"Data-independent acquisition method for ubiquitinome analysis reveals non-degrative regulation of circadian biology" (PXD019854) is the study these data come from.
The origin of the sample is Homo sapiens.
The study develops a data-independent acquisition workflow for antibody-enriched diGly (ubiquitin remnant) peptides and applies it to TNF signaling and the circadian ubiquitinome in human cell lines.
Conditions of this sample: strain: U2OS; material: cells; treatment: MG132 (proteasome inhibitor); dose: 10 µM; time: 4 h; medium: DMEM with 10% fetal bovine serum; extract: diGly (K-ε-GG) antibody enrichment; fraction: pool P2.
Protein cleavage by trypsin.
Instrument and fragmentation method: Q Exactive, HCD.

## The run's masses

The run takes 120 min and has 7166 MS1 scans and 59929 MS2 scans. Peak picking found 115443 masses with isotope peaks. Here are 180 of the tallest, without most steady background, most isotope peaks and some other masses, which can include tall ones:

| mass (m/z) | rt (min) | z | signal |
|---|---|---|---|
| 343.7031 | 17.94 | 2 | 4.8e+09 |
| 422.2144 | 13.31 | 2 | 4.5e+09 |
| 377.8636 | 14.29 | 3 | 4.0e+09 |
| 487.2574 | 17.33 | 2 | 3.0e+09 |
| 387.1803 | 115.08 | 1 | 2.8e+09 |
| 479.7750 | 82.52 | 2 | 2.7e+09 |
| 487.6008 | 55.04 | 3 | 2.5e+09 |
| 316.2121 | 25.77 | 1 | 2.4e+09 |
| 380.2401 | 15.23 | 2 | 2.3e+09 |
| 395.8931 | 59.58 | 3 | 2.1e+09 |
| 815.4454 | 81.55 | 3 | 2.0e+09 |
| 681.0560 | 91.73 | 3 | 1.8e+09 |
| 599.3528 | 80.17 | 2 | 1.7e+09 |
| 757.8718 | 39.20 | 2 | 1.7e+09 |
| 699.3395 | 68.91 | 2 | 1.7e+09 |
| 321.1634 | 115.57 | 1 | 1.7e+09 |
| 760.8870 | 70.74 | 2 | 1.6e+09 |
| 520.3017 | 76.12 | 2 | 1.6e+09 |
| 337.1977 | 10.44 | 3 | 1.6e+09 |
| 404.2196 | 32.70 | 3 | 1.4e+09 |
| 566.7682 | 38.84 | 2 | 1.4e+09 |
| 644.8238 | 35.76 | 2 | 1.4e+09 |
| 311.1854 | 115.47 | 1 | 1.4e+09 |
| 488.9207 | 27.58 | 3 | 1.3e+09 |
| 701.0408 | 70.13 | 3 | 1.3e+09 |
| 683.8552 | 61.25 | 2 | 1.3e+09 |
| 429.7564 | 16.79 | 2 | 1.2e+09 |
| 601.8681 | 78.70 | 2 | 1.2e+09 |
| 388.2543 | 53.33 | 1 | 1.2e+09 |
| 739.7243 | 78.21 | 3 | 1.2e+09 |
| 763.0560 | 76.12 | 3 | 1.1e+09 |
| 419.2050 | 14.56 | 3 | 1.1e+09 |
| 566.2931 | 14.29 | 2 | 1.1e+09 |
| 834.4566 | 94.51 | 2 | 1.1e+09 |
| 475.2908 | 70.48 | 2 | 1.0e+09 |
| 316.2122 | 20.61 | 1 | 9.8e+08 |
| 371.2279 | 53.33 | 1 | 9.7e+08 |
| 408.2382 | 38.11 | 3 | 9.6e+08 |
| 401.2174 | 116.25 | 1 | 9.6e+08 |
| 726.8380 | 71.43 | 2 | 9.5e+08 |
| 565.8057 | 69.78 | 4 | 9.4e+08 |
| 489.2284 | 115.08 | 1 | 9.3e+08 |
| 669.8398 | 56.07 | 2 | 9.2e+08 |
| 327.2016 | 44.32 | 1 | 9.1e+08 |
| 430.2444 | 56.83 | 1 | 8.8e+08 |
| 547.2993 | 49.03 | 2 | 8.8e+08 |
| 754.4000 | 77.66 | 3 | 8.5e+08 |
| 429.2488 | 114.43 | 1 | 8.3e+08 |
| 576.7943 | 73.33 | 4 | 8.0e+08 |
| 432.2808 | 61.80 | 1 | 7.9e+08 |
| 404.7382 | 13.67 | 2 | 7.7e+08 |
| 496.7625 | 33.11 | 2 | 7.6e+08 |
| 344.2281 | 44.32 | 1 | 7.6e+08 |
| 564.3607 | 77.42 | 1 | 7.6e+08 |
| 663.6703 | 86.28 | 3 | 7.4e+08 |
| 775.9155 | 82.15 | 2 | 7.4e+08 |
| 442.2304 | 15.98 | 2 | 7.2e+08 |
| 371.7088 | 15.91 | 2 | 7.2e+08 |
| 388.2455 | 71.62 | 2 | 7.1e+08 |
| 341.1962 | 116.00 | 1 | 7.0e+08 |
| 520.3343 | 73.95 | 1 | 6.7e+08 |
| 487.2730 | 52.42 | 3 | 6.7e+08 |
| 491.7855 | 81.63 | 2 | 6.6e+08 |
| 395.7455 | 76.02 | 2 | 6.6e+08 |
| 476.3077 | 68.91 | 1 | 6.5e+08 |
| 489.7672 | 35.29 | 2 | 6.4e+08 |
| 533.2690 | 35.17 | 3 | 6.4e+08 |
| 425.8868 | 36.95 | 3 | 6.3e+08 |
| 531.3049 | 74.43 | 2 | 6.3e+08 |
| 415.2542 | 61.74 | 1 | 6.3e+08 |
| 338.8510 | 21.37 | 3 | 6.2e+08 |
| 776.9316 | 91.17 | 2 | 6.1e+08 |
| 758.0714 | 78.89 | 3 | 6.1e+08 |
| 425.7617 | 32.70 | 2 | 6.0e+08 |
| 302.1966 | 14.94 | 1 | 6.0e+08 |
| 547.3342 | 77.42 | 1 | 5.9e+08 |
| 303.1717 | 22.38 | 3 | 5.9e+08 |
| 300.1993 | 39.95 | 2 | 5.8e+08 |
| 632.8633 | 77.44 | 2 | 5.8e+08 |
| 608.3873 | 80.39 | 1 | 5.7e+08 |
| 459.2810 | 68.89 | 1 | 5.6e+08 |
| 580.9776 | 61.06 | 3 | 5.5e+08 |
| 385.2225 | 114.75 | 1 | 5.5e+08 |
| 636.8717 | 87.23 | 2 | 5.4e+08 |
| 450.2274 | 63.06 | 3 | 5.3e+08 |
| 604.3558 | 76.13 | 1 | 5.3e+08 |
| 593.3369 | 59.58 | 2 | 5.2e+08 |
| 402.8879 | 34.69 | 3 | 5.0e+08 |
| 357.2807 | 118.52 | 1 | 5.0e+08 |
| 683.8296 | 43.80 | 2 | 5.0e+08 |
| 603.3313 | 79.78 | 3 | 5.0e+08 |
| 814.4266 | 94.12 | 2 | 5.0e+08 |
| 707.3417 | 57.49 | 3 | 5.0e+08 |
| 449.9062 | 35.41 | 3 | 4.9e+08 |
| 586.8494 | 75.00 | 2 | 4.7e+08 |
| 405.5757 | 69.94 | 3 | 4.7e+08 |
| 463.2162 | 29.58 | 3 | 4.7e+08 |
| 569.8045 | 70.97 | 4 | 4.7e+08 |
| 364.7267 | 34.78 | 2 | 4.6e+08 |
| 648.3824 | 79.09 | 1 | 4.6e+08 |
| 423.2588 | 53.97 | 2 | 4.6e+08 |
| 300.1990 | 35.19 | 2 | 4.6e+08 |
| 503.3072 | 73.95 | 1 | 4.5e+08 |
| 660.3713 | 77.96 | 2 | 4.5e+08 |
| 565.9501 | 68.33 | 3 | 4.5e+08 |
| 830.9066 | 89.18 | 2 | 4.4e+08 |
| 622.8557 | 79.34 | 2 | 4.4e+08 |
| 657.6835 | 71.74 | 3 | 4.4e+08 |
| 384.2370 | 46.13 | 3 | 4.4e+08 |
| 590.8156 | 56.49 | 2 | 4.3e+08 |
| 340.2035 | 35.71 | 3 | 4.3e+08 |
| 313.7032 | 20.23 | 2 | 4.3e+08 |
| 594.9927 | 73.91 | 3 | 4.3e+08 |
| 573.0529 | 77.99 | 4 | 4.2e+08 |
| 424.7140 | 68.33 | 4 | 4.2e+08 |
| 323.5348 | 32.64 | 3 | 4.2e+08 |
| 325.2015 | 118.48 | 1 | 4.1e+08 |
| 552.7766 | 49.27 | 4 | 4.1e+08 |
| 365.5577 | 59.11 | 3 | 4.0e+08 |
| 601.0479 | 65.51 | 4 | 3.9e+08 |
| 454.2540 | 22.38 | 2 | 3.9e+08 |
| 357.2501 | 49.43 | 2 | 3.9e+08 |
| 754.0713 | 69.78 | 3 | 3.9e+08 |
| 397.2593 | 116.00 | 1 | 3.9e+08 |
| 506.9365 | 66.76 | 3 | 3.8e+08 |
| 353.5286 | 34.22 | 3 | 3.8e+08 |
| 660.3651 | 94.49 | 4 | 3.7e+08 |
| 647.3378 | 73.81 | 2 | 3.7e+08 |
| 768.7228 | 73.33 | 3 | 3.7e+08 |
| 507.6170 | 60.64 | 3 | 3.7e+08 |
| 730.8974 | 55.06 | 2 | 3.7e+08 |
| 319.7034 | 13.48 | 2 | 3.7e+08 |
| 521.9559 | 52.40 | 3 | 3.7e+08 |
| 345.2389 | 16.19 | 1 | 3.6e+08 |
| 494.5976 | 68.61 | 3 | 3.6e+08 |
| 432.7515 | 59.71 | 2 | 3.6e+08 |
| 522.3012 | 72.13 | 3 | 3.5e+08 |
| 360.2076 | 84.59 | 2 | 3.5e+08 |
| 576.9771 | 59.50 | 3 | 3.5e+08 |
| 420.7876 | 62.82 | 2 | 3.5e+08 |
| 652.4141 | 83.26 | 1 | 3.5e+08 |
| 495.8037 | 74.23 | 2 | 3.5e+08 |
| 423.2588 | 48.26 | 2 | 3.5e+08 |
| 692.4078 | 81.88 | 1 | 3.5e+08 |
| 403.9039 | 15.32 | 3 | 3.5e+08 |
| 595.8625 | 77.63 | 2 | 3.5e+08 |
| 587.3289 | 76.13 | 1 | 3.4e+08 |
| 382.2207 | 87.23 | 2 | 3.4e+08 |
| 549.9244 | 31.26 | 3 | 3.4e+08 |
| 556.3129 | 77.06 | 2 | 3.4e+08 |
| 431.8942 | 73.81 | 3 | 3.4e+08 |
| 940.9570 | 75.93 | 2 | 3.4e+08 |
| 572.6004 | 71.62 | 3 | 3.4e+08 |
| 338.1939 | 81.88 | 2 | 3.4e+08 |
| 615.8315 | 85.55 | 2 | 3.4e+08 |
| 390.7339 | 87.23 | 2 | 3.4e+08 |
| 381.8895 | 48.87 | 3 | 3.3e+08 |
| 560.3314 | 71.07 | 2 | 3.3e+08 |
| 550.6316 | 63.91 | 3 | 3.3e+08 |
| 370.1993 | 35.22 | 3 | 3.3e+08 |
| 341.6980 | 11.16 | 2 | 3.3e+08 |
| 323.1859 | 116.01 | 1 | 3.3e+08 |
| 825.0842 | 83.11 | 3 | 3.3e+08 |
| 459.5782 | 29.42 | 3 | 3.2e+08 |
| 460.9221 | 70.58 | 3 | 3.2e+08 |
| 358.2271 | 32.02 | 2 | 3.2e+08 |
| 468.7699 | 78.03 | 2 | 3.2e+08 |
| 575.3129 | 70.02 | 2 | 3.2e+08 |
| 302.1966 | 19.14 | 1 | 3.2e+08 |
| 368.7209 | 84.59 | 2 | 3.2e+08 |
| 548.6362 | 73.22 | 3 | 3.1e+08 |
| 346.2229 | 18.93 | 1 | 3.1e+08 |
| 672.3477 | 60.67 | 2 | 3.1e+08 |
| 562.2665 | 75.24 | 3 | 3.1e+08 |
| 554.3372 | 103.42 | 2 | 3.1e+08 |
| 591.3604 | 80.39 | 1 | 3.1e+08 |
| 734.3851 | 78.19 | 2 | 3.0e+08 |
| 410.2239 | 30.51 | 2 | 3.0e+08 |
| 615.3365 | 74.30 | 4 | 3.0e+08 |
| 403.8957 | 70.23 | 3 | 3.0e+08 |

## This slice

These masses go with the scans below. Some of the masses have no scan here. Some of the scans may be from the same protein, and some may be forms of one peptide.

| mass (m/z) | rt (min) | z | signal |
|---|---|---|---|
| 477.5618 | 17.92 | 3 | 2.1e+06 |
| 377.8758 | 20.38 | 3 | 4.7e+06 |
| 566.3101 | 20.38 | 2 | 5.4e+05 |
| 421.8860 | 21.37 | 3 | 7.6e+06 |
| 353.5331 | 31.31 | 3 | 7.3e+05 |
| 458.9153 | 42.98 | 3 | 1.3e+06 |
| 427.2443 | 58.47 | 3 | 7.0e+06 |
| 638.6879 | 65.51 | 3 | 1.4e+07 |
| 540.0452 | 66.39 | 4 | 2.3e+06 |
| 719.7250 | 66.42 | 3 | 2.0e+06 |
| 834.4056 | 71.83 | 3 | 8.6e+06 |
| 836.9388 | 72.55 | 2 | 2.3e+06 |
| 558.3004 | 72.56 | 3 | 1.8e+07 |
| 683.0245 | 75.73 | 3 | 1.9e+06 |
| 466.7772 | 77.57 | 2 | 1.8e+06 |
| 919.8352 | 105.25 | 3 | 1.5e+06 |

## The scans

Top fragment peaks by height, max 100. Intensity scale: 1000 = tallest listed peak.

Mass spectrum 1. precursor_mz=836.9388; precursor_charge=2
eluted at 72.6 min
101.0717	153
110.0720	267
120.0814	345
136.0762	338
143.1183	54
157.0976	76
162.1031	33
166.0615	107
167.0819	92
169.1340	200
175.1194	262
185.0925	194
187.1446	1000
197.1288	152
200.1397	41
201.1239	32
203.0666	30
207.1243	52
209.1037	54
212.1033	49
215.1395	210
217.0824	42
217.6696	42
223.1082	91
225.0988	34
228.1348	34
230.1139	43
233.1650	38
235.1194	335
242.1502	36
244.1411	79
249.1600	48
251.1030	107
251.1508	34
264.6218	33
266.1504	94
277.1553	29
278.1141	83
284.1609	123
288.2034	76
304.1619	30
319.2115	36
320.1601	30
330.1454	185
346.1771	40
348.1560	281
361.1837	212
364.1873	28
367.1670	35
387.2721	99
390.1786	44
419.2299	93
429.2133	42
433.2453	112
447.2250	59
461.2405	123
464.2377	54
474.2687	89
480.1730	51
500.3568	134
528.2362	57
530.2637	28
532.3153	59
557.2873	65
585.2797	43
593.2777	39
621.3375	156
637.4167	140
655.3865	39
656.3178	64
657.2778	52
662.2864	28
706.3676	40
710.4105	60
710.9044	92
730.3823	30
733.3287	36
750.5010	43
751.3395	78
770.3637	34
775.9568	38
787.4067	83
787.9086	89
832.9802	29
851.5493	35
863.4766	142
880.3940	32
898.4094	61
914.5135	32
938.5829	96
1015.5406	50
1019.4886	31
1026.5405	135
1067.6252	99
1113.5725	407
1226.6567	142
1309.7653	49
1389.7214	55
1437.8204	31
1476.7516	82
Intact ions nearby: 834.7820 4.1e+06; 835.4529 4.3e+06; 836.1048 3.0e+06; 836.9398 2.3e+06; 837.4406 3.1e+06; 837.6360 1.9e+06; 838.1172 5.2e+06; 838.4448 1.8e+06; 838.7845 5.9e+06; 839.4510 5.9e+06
Candidate: VPSYLSYK[GG]FLGER
Confidence: secure
Protein: Frizzled-2 (FZD2, Q14332)
Annotation: 120.08 (imm(F)) | 136.08 (imm(Y)) | 169.13 (a2) | 175.12 (y1) | 197.13 (b2) | 266.15 (b3-H2O) | 284.16 (b3) | 304.16 (y2) | 330.15 (int. PSY-H2O) | 346.18 (int. SYL-H2O) | 348.16 (int. PSY) | 361.18 (y3) | 364.19 (int. SYL) | 419.23 (a4) | 429.21 (b4-H2O) | 447.23 (b4) | 461.24 (int. PSYL) | 474.27 (y4) | 557.29 (y8++) | 621.34 (y5) | 787.41 (y12++) | 787.91 (y12++ 13C) | 863.48 (y6) | 1026.54 (y7) | 1113.57 (y8) | 1226.66 (y9) | 1389.72 (y10) | 1476.75 (y11)

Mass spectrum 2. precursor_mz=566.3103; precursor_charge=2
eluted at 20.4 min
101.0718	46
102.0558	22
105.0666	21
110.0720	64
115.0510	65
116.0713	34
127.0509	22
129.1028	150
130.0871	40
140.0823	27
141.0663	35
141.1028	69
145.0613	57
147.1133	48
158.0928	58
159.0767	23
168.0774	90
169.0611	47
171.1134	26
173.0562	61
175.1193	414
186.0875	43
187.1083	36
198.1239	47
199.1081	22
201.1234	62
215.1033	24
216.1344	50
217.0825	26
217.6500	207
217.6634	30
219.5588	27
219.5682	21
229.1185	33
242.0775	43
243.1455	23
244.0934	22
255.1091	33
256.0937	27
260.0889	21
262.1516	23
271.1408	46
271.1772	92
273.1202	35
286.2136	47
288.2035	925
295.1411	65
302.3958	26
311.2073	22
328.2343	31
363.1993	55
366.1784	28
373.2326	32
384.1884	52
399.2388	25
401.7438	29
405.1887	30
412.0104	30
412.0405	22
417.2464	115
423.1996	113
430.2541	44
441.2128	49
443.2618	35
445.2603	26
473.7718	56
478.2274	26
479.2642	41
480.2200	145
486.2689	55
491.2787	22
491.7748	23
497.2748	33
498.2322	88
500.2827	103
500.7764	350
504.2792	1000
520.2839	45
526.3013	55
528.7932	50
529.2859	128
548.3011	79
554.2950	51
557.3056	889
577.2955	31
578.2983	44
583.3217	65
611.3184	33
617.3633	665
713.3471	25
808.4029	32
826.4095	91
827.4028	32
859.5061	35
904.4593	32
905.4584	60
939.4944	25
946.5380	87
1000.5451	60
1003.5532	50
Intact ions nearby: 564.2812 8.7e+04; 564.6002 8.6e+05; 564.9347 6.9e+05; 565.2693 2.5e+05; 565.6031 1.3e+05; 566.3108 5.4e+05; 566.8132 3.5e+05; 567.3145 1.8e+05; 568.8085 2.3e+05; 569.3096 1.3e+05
Candidate: QGSK[GG]ISEIR
Confidence: secure
Protein: Poly(rC)-binding protein 4 (PCBP4, P57723)
Annotation: 101.07 (a1) | 102.06 (imm(E)) | 127.05 (int. GS-H2O) | 145.06 (int. GS) | 158.09 (a2) | 168.08 (b2-H2O) | 169.06 (b2-NH3) | 175.12 (y1) | 186.09 (b2) | 201.12 (int. IS) | 217.08 (int. SE) | 255.11 (b3-H2O) | 256.09 (b3-NH3) | 271.18 (y2-NH3) | 273.12 (b3) | 288.20 (y2) | 399.24 (y3-H2O) | 417.25 (y3) | 430.25 (y6++) | 443.26 (int. SK[GG]I) | 473.77 (y7++) | 486.27 (y4-H2O) | 498.23 (b4-NH3) | 500.28 (int. GSK[GG]I) | 504.28 (y4) | 557.31 (precursor-H2O++) | 611.32 (b5-NH3) | 617.36 (y5) | 826.41 (b7-H2O) | 859.51 (y6) | 939.49 (b8-H2O) | 946.54 (y7) | 1003.55 (y8)

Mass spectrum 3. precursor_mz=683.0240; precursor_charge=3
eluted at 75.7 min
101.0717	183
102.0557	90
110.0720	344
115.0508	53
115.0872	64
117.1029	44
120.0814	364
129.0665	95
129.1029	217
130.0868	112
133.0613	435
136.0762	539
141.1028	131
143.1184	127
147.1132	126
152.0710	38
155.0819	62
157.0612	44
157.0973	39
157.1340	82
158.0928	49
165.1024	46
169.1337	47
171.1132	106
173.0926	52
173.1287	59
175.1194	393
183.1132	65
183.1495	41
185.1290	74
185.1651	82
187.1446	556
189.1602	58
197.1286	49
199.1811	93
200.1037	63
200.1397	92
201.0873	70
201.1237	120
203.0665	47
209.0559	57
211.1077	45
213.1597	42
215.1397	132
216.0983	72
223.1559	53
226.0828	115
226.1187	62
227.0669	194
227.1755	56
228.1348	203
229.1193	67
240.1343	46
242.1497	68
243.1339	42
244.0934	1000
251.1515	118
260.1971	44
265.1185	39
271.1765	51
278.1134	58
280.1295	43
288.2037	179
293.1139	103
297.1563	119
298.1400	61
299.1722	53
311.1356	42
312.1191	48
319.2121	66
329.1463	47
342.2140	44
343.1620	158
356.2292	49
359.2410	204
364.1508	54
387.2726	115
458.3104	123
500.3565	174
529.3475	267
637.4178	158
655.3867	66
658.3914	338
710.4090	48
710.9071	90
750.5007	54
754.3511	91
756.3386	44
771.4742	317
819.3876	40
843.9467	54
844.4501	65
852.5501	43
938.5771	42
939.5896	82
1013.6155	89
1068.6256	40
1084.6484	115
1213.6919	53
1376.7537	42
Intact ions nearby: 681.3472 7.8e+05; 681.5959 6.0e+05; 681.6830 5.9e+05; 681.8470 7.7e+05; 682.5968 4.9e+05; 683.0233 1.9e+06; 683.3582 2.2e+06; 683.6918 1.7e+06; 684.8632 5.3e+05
Candidate: DQVQAEYEAK[GG]LEAVALR
Confidence: secure
Protein: Sorting nexin-30 (SNX30, Q5VWJ9)
Annotation: 101.07 (imm(Q)) | 102.06 (imm(E)) | 136.08 (imm(Y)) | 158.09 (y1-NH3) | 175.12 (y1) | 216.10 (a2) | 226.08 (b2-H2O) | 227.07 (b2-NH3) | 242.15 (int. AVA) | 244.09 (b2) | 271.18 (y2-NH3) | 288.20 (y2) | 299.17 (int. VQA) | 311.14 (int. QAE-H2O) | 329.15 (int. QAE) | 342.21 (y3-NH3) | 343.16 (b3) | 359.24 (y3) | 364.15 (int. AEY) | 458.31 (y4) | 529.35 (y5) | 658.39 (y6) | 771.47 (y7) | 843.95 (y14-H2O++) | 844.45 (y14-H2O++ 13C) | 1013.62 (y8) | 1084.65 (y9) | 1213.69 (y10) | 1376.75 (y11)

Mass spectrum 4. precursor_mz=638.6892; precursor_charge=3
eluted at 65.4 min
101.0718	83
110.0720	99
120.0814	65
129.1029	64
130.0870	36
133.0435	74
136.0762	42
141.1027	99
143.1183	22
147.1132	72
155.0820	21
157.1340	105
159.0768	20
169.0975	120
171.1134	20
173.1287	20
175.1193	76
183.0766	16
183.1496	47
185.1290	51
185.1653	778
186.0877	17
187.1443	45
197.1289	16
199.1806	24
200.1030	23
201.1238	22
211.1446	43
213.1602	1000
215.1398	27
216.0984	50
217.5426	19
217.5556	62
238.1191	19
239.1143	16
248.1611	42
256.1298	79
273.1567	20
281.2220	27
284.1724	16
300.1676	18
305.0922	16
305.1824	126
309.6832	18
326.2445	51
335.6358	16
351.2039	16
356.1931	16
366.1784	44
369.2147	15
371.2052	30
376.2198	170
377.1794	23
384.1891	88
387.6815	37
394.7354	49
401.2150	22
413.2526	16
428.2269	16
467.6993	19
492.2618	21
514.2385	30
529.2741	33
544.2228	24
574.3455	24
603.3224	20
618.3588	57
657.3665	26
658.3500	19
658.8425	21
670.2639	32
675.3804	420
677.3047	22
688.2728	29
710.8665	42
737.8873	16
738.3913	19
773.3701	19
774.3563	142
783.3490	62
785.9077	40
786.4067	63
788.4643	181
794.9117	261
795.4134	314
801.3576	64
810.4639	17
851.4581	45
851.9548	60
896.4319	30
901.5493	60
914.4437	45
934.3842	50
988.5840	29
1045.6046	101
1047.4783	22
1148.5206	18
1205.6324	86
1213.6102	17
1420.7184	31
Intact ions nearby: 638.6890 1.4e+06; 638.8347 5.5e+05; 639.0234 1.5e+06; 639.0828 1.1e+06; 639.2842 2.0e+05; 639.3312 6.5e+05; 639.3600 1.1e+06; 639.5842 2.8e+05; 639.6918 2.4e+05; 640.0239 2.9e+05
Candidate: LVIPASQC[Carbamidomethyl]GSLIGK[GG]AGTK
Confidence: secure
Protein: Poly(rC)-binding protein 4 (PCBP4, P57723)
Annotation: 101.07 (imm(Q)) | 129.10 (y1-H2O) | 130.09 (y1-NH3) | 133.04 (imm(C(cam))) | 141.10 (int. PA-CO) | 143.12 (int. IG-CO) | 147.11 (y1) | 159.08 (int. AS) | 169.10 (int. PA) | 171.11 (int. IG) | 173.13 (int. SL-CO) | 183.15 (int. IP-CO) | 185.17 (a2) | 201.12 (int. SL) | 211.14 (int. IP) | 213.16 (b2) | 216.10 (int. SQ) | 238.12 (int. PAS-H2O) | 248.16 (y2) | 256.13 (int. PAS) | 300.17 (int. GK[GG]) | 305.09 (int. C[Carbamidomethyl]GS) | 305.18 (y3) | 309.68 (y5++) | 326.24 (b3) | 369.21 (int. IPAS) | 371.21 (int. GK[GG]A) | 376.22 (y4) | 384.19 (int. PASQ) | 394.74 (y7++) | 413.25 (int. IGK[GG]) | 428.23 (int. GK[GG]AG) | 544.22 (int. PASQC[Carbamidomethyl]) | 603.32 (y11++) | 618.36 (y5) | 657.37 (y6-H2O) | 658.35 (y6-NH3) | 658.84 (y12-NH3++) | 675.38 (y6) | 710.87 (y13++) | 785.91 (y15-H2O++) | 786.41 (y15-H2O++ 13C) | 788.46 (y7) | 794.91 (y15++) | 795.41 (y15++ 13C) | 851.46 (y16++) | 851.95 (y16++ 13C) | 901.55 (y8) | 988.58 (y9) | 1045.60 (y10) | 1205.63 (y11) | 1420.72 (y13)

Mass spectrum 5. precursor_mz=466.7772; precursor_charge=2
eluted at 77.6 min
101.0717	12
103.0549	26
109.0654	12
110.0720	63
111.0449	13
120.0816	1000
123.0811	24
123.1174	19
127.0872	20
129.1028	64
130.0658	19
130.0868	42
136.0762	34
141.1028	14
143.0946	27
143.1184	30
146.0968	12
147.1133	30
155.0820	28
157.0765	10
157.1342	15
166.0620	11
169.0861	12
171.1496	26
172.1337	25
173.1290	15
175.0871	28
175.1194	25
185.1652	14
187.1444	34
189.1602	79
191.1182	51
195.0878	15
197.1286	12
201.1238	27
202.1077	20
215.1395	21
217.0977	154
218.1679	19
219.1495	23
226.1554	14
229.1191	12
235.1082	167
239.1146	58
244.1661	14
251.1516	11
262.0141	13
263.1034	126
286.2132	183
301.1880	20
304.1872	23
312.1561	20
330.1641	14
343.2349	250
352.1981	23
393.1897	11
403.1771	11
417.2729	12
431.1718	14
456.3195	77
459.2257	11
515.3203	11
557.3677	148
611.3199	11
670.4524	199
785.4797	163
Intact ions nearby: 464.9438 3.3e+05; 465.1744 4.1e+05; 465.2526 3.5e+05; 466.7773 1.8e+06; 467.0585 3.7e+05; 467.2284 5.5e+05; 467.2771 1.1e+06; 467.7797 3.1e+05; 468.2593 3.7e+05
Candidate: DFISLLPK
Confidence: uncertain
Protein: F-box/WD repeat-containing protein 7 (FBXW7, Q969H0), if the peptide is right
Annotation: 120.08 (imm(F)) | 129.10 (y1-H2O) | 130.09 (y1-NH3) | 147.11 (y1) | 173.13 (int. IS-CO) | 201.12 (int. IS) | 226.16 (y2-H2O) | 235.11 (a2) | 244.17 (y2) | 263.10 (b2) | 557.37 (y5) | 670.45 (y6)

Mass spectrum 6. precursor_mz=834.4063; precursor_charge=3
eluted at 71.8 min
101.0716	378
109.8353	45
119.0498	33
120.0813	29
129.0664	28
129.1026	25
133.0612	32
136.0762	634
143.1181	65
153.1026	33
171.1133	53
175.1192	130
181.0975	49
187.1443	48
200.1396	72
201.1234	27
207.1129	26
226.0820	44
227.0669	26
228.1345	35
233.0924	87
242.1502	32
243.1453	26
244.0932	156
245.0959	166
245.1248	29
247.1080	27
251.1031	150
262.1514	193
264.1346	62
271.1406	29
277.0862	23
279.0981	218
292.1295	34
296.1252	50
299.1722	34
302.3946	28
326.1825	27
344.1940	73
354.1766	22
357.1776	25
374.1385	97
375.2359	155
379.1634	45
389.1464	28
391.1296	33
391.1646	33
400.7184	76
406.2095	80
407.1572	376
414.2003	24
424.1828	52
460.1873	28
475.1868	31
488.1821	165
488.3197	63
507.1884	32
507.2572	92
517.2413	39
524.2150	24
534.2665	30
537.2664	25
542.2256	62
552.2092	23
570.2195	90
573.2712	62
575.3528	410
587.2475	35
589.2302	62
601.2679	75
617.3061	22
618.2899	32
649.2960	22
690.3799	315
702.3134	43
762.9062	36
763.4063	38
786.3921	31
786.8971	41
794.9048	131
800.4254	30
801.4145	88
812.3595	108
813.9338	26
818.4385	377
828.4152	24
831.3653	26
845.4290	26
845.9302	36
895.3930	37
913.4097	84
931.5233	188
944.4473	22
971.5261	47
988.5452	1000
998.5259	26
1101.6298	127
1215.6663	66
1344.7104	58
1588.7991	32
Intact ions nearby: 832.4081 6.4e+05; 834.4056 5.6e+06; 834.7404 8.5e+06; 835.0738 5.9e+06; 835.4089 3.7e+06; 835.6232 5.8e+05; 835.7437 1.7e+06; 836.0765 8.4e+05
Candidate: YDQYK[GG]TPM[Oxidation]ENIGLQDSLLSR
Confidence: secure
Protein: DNA replication licensing factor MCM3 (MCM3, P25205)
Annotation: 101.07 (imm(Q)) | 136.08 (imm(Y)) | 143.12 (int. IG-CO) | 171.11 (int. IG) | 175.12 (y1) | 200.14 (int. NI-CO) | 201.12 (int. SL) | 228.13 (int. NI) | 242.15 (int. LQ) | 244.09 (int. DQ) | 245.10 (int. PM[Oxidation]) | 245.12 (y2-NH3) | 251.10 (a2) | 262.15 (y2) | 264.13 (int. QY-CO) | 277.09 (int. M[Oxidation]E) | 279.10 (b2) | 292.13 (int. QY) | 299.17 (int. GLQ) | 326.18 (int. K[GG]T-H2O) | 344.19 (int. K[GG]T) | 357.18 (int. ENI) | 374.14 (int. PM[Oxidation]E) | 375.24 (y3) | 379.16 (a3) | 389.15 (b3-H2O) | 391.13 (int. M[Oxidation]EN) | 400.72 (y7-H2O++) | 406.21 (int. YK[GG]) | 407.16 (b3) | 414.20 (int. ENIG) | 475.19 (int. TPM[Oxidation]E) | 488.18 (int. PM[Oxidation]EN) | 488.32 (y4) | 507.26 (int. YK[GG]T) | 534.27 (int. QYK[GG]) | 542.23 (a4) | 552.21 (b4-H2O) | 570.22 (b4) | 575.35 (y5) | 601.27 (int. PM[Oxidation]ENI) | 649.30 (int. DQYK[GG]) | 690.38 (y6) | 762.91 (y14-CH4SO++) | 763.41 (y14-CH4SO++ 13C) | 786.39 (y14-NH3++) | 786.90 (y14-NH3++ 13C) | 794.90 (y14++) | 800.43 (y7-H2O) | 801.41 (y7-NH3) | 812.36 (b5) | 818.44 (y7) | 845.43 (y15++) | 845.93 (y15++ 13C) | 895.39 (b6-H2O) | 913.41 (b6) | 931.52 (y8) | 971.53 (y9-NH3) | 988.55 (y9) | 1101.63 (y10) | 1215.67 (y11) | 1344.71 (y12) | 1588.80 (y14)

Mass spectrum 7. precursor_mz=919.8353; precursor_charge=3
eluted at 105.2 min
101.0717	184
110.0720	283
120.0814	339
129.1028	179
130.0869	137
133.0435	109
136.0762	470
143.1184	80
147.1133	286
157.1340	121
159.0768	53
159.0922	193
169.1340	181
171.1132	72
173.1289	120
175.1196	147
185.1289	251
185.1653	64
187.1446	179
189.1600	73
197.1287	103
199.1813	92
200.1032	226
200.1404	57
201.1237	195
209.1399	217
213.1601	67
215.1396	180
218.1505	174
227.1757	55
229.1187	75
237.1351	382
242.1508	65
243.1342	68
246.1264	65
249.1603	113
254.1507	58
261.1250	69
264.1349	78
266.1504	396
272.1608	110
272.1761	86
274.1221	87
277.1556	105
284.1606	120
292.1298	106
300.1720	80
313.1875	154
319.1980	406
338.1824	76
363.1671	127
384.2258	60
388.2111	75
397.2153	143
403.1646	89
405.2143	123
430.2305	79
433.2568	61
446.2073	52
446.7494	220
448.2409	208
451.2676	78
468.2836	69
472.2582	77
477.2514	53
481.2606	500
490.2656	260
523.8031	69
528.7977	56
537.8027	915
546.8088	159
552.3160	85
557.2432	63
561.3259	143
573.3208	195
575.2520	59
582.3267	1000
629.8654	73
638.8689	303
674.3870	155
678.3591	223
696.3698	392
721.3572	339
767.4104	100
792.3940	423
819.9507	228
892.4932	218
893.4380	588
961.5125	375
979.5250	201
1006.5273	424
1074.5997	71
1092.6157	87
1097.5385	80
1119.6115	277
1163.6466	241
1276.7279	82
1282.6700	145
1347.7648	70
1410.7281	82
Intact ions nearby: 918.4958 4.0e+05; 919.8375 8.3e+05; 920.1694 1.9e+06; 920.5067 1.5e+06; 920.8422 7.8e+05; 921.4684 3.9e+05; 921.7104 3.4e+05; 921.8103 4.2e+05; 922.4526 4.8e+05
Candidate: HVTITGSPVSIALAQYLITAC[Carbamidomethyl]LETAK
Confidence: secure
Protein: Poly(rC)-binding protein 4 (PCBP4, P57723)
Annotation: 101.07 (imm(Q)) | 110.07 (imm(H)) | 129.10 (y1-H2O) | 130.09 (y1-NH3) | 133.04 (imm(C(cam))) | 136.08 (imm(Y)) | 147.11 (y1) | 157.13 (int. IA-CO) | 159.08 (int. TG) | 169.13 (int. PV-CO) | 185.13 (int. IA) | 187.14 (int. TI-CO) | 197.13 (int. PV) | 199.18 (int. LI-CO) | 200.10 (int. AQ) | 200.14 (y2-H2O) | 201.12 (y2-NH3) | 209.14 (a2) | 215.14 (int. TI) | 218.15 (y2) | 227.18 (int. LI) | 237.14 (b2) | 243.13 (int. LE) | 246.13 (int. C[Carbamidomethyl]L-CO) | 249.16 (int. YL-CO) | 264.13 (int. QY-CO) | 266.15 (int. SPV-H2O) | 272.16 (y5-H2O++) | 274.12 (int. C[Carbamidomethyl]L) | 277.16 (int. YL) | 284.16 (int. SPV) | 292.13 (int. QY) | 313.19 (int. LAQ) | 319.20 (y3) | 338.18 (b3) | 363.17 (int. AQY) | 384.23 (int. ALAQ) | 388.21 (b8-H2O++) | 397.22 (b8++) | 403.16 (int. C[Carbamidomethyl]LE) | 405.21 (int. QYL) | 430.23 (y4-H2O) | 433.26 (b4-H2O) | 446.21 (int. ITAC[Carbamidomethyl]) | 446.75 (b9++) | 448.24 (y4) | 451.27 (b4) | 468.28 (int. PVSIA) | 481.26 (b10-H2O++) | 490.27 (b10++) | 537.80 (b11-H2O++) | 546.81 (b11++) | 552.32 (b5) | 561.33 (y5) | 573.32 (b12-H2O++) | 582.33 (b12++) | 629.87 (b13-H2O++) | 638.87 (b13++) | 674.39 (b14++) | 678.36 (b7-H2O) | 696.37 (b7) | 721.36 (y6) | 792.39 (y7) | 819.95 (b16++) | 892.49 (b9) | 893.44 (y8) | 961.51 (b10-H2O) | 979.53 (b10) | 1006.53 (y9) | 1074.60 (b11-H2O) | 1092.62 (b11) | 1119.61 (y10) | 1163.65 (b12) | 1276.73 (b13) | 1282.67 (y11) | 1347.76 (b14) | 1410.73 (y12)

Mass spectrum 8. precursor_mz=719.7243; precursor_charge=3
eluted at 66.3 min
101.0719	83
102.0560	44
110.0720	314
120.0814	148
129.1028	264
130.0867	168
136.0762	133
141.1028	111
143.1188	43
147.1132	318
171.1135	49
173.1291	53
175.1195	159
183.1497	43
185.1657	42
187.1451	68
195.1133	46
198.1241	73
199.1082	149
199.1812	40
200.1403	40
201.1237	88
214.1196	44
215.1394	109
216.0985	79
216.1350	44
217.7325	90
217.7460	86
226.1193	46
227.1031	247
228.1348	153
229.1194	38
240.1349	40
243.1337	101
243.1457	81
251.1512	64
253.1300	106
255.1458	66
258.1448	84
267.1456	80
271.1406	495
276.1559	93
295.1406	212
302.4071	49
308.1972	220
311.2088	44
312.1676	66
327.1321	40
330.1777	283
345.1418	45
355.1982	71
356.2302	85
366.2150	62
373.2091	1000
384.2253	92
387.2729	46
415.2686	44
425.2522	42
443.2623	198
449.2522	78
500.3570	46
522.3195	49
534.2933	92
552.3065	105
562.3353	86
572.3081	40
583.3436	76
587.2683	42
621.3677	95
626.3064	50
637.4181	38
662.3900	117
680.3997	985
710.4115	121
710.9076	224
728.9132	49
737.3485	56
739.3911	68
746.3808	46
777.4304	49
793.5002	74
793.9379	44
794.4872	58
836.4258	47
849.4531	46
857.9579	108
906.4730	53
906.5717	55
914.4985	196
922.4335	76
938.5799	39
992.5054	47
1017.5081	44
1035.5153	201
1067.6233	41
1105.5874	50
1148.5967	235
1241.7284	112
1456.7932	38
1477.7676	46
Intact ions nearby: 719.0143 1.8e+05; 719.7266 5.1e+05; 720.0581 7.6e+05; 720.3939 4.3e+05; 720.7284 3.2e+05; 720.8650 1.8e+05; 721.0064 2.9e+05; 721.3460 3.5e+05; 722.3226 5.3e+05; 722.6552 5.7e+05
Candidate: SK[GG]LEESQPTHLIPPLPEK
Confidence: secure
Protein: Sorting nexin-30 (SNX30, Q5VWJ9)
Annotation: 101.07 (imm(Q)) | 102.06 (imm(E)) | 110.07 (imm(H)) | 129.10 (y1-H2O) | 130.09 (y1-NH3) | 147.11 (y1) | 171.11 (int. PT-CO) | 195.11 (int. PP) | 198.12 (int. QP-CO) | 199.11 (int. PT) | 215.14 (int. LE-CO) | 216.10 (int. SQ) | 226.12 (int. QP) | 227.10 (int. PE) | 243.13 (int. LE) | 251.15 (int. HL) | 258.14 (y2-H2O) | 276.16 (y2) | 308.20 (int. IPP) | 312.17 (b2-H2O) | 327.13 (int. ESQ-H2O) | 330.18 (b2) | 345.14 (int. ESQ) | 355.20 (y3-H2O) | 356.23 (int. K[GG]L) | 373.21 (y3) | 415.27 (a3) | 425.25 (b3-H2O) | 443.26 (b3) | 449.25 (int. PTHL) | 522.32 (y9++) | 534.29 (int. PPLPE) | 562.34 (int. PTHLI) | 572.31 (b4) | 583.34 (y5) | 621.37 (y11++) | 626.31 (b10++) | 662.39 (y6-H2O) | 680.40 (y6) | 728.91 (y13++) | 739.39 (b12++) | 857.96 (y15++) | 906.57 (y8) | 914.50 (y16++) | 1241.73 (y11) | 1477.77 (b12)

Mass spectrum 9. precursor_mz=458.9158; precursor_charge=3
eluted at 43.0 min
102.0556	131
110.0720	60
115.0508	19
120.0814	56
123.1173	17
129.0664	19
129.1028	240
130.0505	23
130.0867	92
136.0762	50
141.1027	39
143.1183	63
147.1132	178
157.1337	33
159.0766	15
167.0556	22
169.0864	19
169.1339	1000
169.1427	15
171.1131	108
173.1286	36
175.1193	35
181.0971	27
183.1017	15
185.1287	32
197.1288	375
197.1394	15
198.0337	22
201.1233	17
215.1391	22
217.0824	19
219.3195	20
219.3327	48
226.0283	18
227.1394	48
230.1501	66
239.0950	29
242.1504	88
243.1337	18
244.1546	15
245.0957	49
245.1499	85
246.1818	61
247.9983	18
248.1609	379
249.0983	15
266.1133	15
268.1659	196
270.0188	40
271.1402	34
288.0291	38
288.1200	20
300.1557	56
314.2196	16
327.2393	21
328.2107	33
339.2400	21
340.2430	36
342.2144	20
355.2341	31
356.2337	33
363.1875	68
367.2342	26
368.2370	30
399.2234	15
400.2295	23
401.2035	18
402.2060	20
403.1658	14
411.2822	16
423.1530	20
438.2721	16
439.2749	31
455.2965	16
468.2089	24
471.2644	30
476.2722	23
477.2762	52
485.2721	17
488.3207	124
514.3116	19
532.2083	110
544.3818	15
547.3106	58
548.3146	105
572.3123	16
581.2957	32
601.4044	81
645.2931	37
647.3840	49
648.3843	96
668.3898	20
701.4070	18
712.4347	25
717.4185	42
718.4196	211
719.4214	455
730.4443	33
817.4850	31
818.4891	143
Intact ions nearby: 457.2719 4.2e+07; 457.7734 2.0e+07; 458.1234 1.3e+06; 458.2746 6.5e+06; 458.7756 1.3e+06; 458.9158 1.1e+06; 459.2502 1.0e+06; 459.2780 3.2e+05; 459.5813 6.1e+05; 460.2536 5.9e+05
Candidate: M[Oxidation]PTGEIEIK[GG]VK
Confidence: probable
Protein: Aspartate--tRNA ligase, mitochondrial (DARS2, Q6PI48)
Annotation: 102.06 (imm(E)) | 129.10 (y1-H2O) | 130.09 (y1-NH3) | 147.11 (y1) | 181.10 (b2-CH4SO) | 245.10 (b2) | 246.18 (y2) | 403.17 (b4) | 468.21 (b5-CH4SO) | 488.32 (y3) | 532.21 (b5) | 581.30 (b6-CH4SO) | 601.40 (y4) | 645.29 (b6) | 712.43 (y5-H2O) | 730.44 (y5)

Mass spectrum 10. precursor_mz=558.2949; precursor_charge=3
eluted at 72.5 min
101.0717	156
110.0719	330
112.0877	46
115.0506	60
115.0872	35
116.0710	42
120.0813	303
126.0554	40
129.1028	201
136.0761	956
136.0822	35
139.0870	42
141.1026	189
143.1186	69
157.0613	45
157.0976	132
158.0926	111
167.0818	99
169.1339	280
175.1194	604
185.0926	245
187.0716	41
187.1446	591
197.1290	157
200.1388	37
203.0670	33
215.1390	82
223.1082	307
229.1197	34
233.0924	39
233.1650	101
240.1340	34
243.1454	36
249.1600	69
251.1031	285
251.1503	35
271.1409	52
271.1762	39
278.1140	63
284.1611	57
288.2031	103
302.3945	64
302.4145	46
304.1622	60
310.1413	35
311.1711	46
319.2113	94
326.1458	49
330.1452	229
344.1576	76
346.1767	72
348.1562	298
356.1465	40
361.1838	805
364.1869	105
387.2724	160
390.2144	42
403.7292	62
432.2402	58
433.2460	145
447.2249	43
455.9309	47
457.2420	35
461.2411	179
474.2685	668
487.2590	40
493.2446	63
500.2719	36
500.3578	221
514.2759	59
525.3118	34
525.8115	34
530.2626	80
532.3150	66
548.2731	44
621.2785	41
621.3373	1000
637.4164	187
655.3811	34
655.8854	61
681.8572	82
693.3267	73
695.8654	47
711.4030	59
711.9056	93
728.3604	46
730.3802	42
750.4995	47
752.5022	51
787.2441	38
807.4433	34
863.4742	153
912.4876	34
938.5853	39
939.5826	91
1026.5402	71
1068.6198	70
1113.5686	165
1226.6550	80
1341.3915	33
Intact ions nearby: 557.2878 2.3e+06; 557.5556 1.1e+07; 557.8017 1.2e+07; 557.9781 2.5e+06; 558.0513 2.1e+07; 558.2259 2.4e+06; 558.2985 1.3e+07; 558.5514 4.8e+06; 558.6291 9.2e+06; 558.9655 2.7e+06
The same neutral mass as scan 1, at another charge and at about the same time. Shared peaks include scan 1's y2, y3, y4, y5, y6, y7, y8 and y9.
Candidate: VPSYLSYK[GG]FLGER
Confidence: secure
Protein: Frizzled-2 (FZD2, Q14332)
Annotation: 112.09 (imm(R-NH3)) | 120.08 (imm(F)) | 136.08 (imm(Y)) | 157.10 (int. PS-CO) | 158.09 (y1-NH3) | 167.08 (int. PS-H2O) | 169.13 (a2) | 175.12 (y1) | 185.09 (int. PS) | 187.07 (int. GE) | 197.13 (b2) | 223.11 (int. SY-CO) | 233.09 (int. SY-H2O) | 251.10 (int. SY) | 284.16 (b3) | 304.16 (y2) | 311.17 (y5++) | 330.15 (int. PSY-H2O) | 344.16 (y3-NH3) | 346.18 (int. SYL-H2O) | 348.16 (int. PSY) | 361.18 (y3) | 364.19 (int. SYL) | 390.21 (int. K[GG]F) | 432.24 (y6++) | 447.22 (b4) | 457.24 (y4-NH3) | 461.24 (int. PSYL) | 474.27 (y4) | 493.24 (int. SYK[GG]) | 548.27 (int. PSYLS) | 621.34 (y5) | 863.47 (y6) | 1026.54 (y7) | 1113.57 (y8) | 1226.66 (y9)

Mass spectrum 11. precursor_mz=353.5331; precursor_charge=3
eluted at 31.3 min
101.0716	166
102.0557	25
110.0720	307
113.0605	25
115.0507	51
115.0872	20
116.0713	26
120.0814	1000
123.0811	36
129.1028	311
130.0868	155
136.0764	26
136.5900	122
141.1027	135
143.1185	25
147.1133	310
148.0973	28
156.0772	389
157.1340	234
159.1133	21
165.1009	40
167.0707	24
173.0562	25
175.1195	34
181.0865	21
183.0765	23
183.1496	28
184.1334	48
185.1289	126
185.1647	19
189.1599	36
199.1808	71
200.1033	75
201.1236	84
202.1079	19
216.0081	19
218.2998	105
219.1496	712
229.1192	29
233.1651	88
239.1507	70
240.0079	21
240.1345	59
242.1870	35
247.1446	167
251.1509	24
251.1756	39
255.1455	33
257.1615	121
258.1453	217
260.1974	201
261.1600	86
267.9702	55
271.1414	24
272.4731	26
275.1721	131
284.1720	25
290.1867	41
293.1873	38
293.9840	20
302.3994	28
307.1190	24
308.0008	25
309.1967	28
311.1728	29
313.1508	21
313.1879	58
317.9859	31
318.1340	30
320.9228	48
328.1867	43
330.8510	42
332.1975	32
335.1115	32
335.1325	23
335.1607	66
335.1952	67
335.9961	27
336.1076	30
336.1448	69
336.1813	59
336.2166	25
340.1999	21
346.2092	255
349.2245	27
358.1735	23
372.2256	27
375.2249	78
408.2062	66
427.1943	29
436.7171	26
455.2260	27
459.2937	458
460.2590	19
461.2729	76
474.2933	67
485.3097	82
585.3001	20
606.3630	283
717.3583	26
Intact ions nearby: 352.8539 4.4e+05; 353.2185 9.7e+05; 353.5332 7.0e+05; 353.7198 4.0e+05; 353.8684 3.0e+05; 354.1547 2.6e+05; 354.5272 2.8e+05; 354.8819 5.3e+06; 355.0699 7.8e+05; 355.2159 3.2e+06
Candidate: not identified

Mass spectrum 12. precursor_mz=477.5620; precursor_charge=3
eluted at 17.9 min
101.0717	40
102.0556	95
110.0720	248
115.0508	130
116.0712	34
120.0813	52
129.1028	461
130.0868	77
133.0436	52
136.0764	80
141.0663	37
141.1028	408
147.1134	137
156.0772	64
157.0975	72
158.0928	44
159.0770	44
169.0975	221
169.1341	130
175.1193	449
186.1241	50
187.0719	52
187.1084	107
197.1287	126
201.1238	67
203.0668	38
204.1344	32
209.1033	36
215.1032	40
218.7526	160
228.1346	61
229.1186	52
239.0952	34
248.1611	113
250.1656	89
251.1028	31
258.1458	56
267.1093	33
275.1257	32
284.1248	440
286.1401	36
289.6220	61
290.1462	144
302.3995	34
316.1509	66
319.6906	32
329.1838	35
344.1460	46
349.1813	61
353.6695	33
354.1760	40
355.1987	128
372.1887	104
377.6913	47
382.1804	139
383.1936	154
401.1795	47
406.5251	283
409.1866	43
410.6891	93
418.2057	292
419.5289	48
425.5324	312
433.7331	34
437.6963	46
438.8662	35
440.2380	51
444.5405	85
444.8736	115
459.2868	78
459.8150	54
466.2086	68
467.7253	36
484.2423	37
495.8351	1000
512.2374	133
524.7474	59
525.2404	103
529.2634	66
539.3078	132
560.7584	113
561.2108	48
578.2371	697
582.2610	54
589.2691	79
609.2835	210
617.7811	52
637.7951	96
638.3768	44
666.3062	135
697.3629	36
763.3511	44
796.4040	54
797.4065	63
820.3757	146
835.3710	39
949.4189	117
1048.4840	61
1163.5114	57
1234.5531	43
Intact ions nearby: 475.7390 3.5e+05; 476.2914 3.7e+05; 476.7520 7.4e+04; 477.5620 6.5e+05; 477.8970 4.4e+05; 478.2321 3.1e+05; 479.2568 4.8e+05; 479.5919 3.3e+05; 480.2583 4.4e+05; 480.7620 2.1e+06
Candidate: VPADVEK[GG]C[Carbamidomethyl]QDR
Confidence: secure
Protein: Sorting nexin-30 (SNX30, Q5VWJ9)
Annotation: 101.07 (imm(Q)) | 102.06 (imm(E)) | 133.04 (imm(C(cam))) | 158.09 (y1-NH3) | 169.13 (a2) | 175.12 (y1) | 197.13 (b2) | 284.12 (int. PAD) | 286.14 (int. ADV) | 289.62 (y4++) | 290.15 (y2) | 344.15 (int. DVE) | 355.20 (a4) | 383.19 (b4) | 401.18 (y3-NH3) | 410.69 (y5++) | 418.21 (y3) | 444.54 (y10+++) | 444.87 (y10+++ 13C) | 466.21 (y6-H2O++) | 512.24 (int. PADVE) | 524.75 (y7++) | 561.21 (y4-NH3) | 578.24 (y4) | 582.26 (y8++) | 617.78 (y9++) | 666.31 (y10++) | 820.38 (y5) | 949.42 (y6) | 1048.48 (y7) | 1163.51 (y8) | 1234.55 (y9)

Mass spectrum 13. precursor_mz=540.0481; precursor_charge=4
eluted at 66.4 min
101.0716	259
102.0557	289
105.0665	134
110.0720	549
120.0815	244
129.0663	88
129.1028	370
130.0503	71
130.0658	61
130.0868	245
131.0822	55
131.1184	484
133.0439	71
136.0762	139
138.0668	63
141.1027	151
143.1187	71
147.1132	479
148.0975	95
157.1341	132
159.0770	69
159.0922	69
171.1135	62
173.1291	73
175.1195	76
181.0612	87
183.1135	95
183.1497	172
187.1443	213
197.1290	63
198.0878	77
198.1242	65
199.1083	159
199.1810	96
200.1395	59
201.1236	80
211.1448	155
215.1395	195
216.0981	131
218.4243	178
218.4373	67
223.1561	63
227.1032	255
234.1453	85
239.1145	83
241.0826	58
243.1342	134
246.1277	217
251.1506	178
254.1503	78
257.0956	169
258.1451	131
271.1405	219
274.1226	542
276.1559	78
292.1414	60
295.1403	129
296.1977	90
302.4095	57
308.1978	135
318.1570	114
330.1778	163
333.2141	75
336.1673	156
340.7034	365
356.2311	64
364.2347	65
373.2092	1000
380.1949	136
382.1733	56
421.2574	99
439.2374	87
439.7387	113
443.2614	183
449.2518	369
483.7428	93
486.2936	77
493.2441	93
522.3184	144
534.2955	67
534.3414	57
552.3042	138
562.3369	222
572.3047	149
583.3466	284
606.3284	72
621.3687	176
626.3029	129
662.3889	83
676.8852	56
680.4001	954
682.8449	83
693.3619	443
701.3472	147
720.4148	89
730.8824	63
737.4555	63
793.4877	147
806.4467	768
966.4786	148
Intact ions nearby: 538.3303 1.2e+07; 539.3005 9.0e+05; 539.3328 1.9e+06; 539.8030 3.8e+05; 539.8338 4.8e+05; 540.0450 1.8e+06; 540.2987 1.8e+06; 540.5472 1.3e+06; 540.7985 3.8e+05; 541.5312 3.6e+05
Same neutral mass as scan 8, in a different charge state and at about the same time. Shared peaks include that scan's b10++, y1, y2, y3, y5, y6, y9++ and y11++.
Candidate: SK[GG]LEESQPTHLIPPLPEK
Confidence: probable
Protein: Sorting nexin-30 (SNX30, Q5VWJ9)
Annotation: 101.07 (imm(Q)) | 102.06 (imm(E)) | 110.07 (imm(H)) | 129.10 (y1-H2O) | 130.09 (y1-NH3) | 147.11 (y1) | 258.15 (y2-H2O) | 276.16 (y2) | 308.20 (int. IPP) | 318.16 (int. PTH-H2O) | 330.18 (b2) | 336.17 (int. PTH) | 340.70 (y6++) | 364.23 (int. HLI) | 373.21 (y3) | 443.26 (b3) | 449.25 (int. PTHL) | 486.29 (y4) | 522.32 (y9++) | 534.30 (int. PPLPE) | 562.34 (int. PTHLI) | 572.30 (b4) | 583.35 (y5) | 621.37 (y11++) | 626.30 (b10++) | 662.39 (y6-H2O) | 676.89 (y12-NH3++) | 680.40 (y6) | 682.84 (b11++) | 701.35 (b5) | 793.49 (y7)

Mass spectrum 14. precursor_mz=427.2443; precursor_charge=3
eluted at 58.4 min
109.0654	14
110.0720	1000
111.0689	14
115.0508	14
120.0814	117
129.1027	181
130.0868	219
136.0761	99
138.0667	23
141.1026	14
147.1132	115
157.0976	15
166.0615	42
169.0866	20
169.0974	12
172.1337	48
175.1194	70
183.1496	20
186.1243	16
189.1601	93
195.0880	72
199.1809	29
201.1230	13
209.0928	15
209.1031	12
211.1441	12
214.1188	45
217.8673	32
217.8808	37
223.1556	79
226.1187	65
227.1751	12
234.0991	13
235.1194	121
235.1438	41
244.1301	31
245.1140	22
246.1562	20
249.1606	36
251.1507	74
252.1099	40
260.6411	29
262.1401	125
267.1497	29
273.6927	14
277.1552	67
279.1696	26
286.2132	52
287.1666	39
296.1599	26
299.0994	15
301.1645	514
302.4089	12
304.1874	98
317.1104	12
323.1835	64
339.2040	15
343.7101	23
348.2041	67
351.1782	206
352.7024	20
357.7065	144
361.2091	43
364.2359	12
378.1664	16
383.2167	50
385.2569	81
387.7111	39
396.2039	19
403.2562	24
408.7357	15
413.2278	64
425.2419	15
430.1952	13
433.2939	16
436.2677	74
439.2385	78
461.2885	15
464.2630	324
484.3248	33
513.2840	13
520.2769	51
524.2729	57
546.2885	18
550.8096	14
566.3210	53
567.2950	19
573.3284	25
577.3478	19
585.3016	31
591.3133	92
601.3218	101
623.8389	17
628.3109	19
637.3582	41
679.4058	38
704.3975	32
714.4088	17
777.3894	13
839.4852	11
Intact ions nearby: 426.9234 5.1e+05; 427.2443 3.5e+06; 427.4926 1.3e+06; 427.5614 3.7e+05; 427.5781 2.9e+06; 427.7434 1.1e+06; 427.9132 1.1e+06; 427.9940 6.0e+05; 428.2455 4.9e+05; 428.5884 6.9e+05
Candidate: NK[GG]MILYQKK
Confidence: outside chance
Other candidates: NKMILYQK[GG]K (outside chance)
Same sequence; the site is what is uncertain.
Protein: WD repeat-containing protein 87 (WDR87, Q6ZQQ6), if the peptide is right
Annotation (best match): 129.10 (y1-H2O) | 130.09 (y1-NH3) | 136.08 (imm(Y)) | 147.11 (y1) | 301.16 (b4++) | 357.71 (b5++) | 439.24 (b6++) | 566.32 (y4) | 573.33 (a4) | 601.32 (b4) | 679.41 (y5) | 714.41 (b5)

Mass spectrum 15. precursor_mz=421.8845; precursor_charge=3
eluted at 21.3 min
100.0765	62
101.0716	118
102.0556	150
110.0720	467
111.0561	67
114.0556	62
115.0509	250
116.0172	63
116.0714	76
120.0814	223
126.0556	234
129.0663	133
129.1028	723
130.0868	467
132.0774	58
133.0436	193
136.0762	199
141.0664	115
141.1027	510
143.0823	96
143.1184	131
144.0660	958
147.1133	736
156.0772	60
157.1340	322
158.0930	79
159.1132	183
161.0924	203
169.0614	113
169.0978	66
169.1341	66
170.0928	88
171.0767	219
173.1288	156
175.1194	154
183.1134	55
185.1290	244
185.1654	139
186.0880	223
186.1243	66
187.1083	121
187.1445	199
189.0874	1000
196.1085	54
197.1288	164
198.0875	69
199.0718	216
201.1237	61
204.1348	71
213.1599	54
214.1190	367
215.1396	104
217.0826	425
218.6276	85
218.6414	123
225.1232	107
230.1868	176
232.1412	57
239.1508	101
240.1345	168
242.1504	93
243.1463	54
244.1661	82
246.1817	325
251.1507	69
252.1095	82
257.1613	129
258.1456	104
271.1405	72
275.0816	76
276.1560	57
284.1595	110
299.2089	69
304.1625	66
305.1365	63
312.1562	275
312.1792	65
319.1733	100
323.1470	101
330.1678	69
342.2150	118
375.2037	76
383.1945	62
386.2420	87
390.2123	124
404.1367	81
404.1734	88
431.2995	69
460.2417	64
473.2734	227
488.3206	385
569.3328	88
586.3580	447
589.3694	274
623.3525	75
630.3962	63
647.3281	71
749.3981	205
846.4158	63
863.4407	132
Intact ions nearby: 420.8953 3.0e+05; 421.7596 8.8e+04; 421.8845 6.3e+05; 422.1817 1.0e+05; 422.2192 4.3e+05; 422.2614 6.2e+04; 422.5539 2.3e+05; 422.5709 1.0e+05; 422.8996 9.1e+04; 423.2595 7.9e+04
Candidate: DTLANC[Carbamidomethyl]TK[GG]VK
Confidence: secure
Protein: Rho guanine nucleotide exchange factor 2 (ARHGEF2, Q92974)
Annotation: 129.10 (y1-H2O) | 130.09 (y1-NH3) | 133.04 (imm(C(cam))) | 147.11 (y1) | 189.09 (a2) | 199.07 (b2-H2O) | 217.08 (b2) | 246.18 (y2) | 312.16 (b3-H2O) | 330.17 (b3) | 375.20 (y5++) | 383.19 (b4-H2O) | 488.32 (y3) | 589.37 (y4) | 749.40 (y5) | 846.42 (y6-NH3) | 863.44 (y6)

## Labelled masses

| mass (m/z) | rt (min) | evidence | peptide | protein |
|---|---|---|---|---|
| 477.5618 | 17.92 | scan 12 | VPADVEK[GG]C[Carbamidomethyl]QDR | SNX30 |
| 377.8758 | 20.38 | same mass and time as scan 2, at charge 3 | QGSK[GG]ISEIR | PCBP4 |
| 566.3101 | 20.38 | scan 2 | QGSK[GG]ISEIR | PCBP4 |
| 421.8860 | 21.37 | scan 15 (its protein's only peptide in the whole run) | DTLANC[Carbamidomethyl]TK[GG]VK | ARHGEF2 (rests on one peptide) |
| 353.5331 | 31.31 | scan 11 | not assigned | - |
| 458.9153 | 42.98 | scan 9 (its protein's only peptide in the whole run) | M[Oxidation]PTGEIEIK[GG]VK | DARS2 (rests on one peptide) |
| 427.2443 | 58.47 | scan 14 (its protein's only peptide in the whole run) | NK[GG]MILYQKK (only a guess) | WDR87, if the peptide is right (rests on one peptide) |
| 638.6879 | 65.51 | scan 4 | LVIPASQC[Carbamidomethyl]GSLIGK[GG]AGTK | PCBP4 |
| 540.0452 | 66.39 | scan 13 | SK[GG]LEESQPTHLIPPLPEK | SNX30 |
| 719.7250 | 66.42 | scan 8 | SK[GG]LEESQPTHLIPPLPEK | SNX30 |
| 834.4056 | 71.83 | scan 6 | YDQYK[GG]TPM[Oxidation]ENIGLQDSLLSR | MCM3 |
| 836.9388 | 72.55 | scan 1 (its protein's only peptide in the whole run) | VPSYLSYK[GG]FLGER | FZD2 (rests on one peptide) |
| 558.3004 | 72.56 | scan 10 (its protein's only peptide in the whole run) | VPSYLSYK[GG]FLGER | FZD2 (rests on one peptide) |
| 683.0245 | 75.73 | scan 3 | DQVQAEYEAK[GG]LEAVALR | SNX30 |
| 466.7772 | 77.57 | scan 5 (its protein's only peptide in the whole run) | DFISLLPK (only a guess) | FBXW7, if the peptide is right (rests on one peptide) |
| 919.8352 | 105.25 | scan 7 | HVTITGSPVSIALAQYLITAC[Carbamidomethyl]LETAK | PCBP4 |

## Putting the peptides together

- Scans 2, 4 and 7: 3 peptides of Poly(rC)-binding protein 4 (PCBP4, P57723). These scans cover residues 106-123, 260-268 and 288-313 of its 403 residues.
- Scans 3, 8, 12 and 13: 3 peptides of Sorting nexin-30 (SNX30, Q5VWJ9). These scans cover residues 141-158, 345-361 and 368-378 of its 437 residues.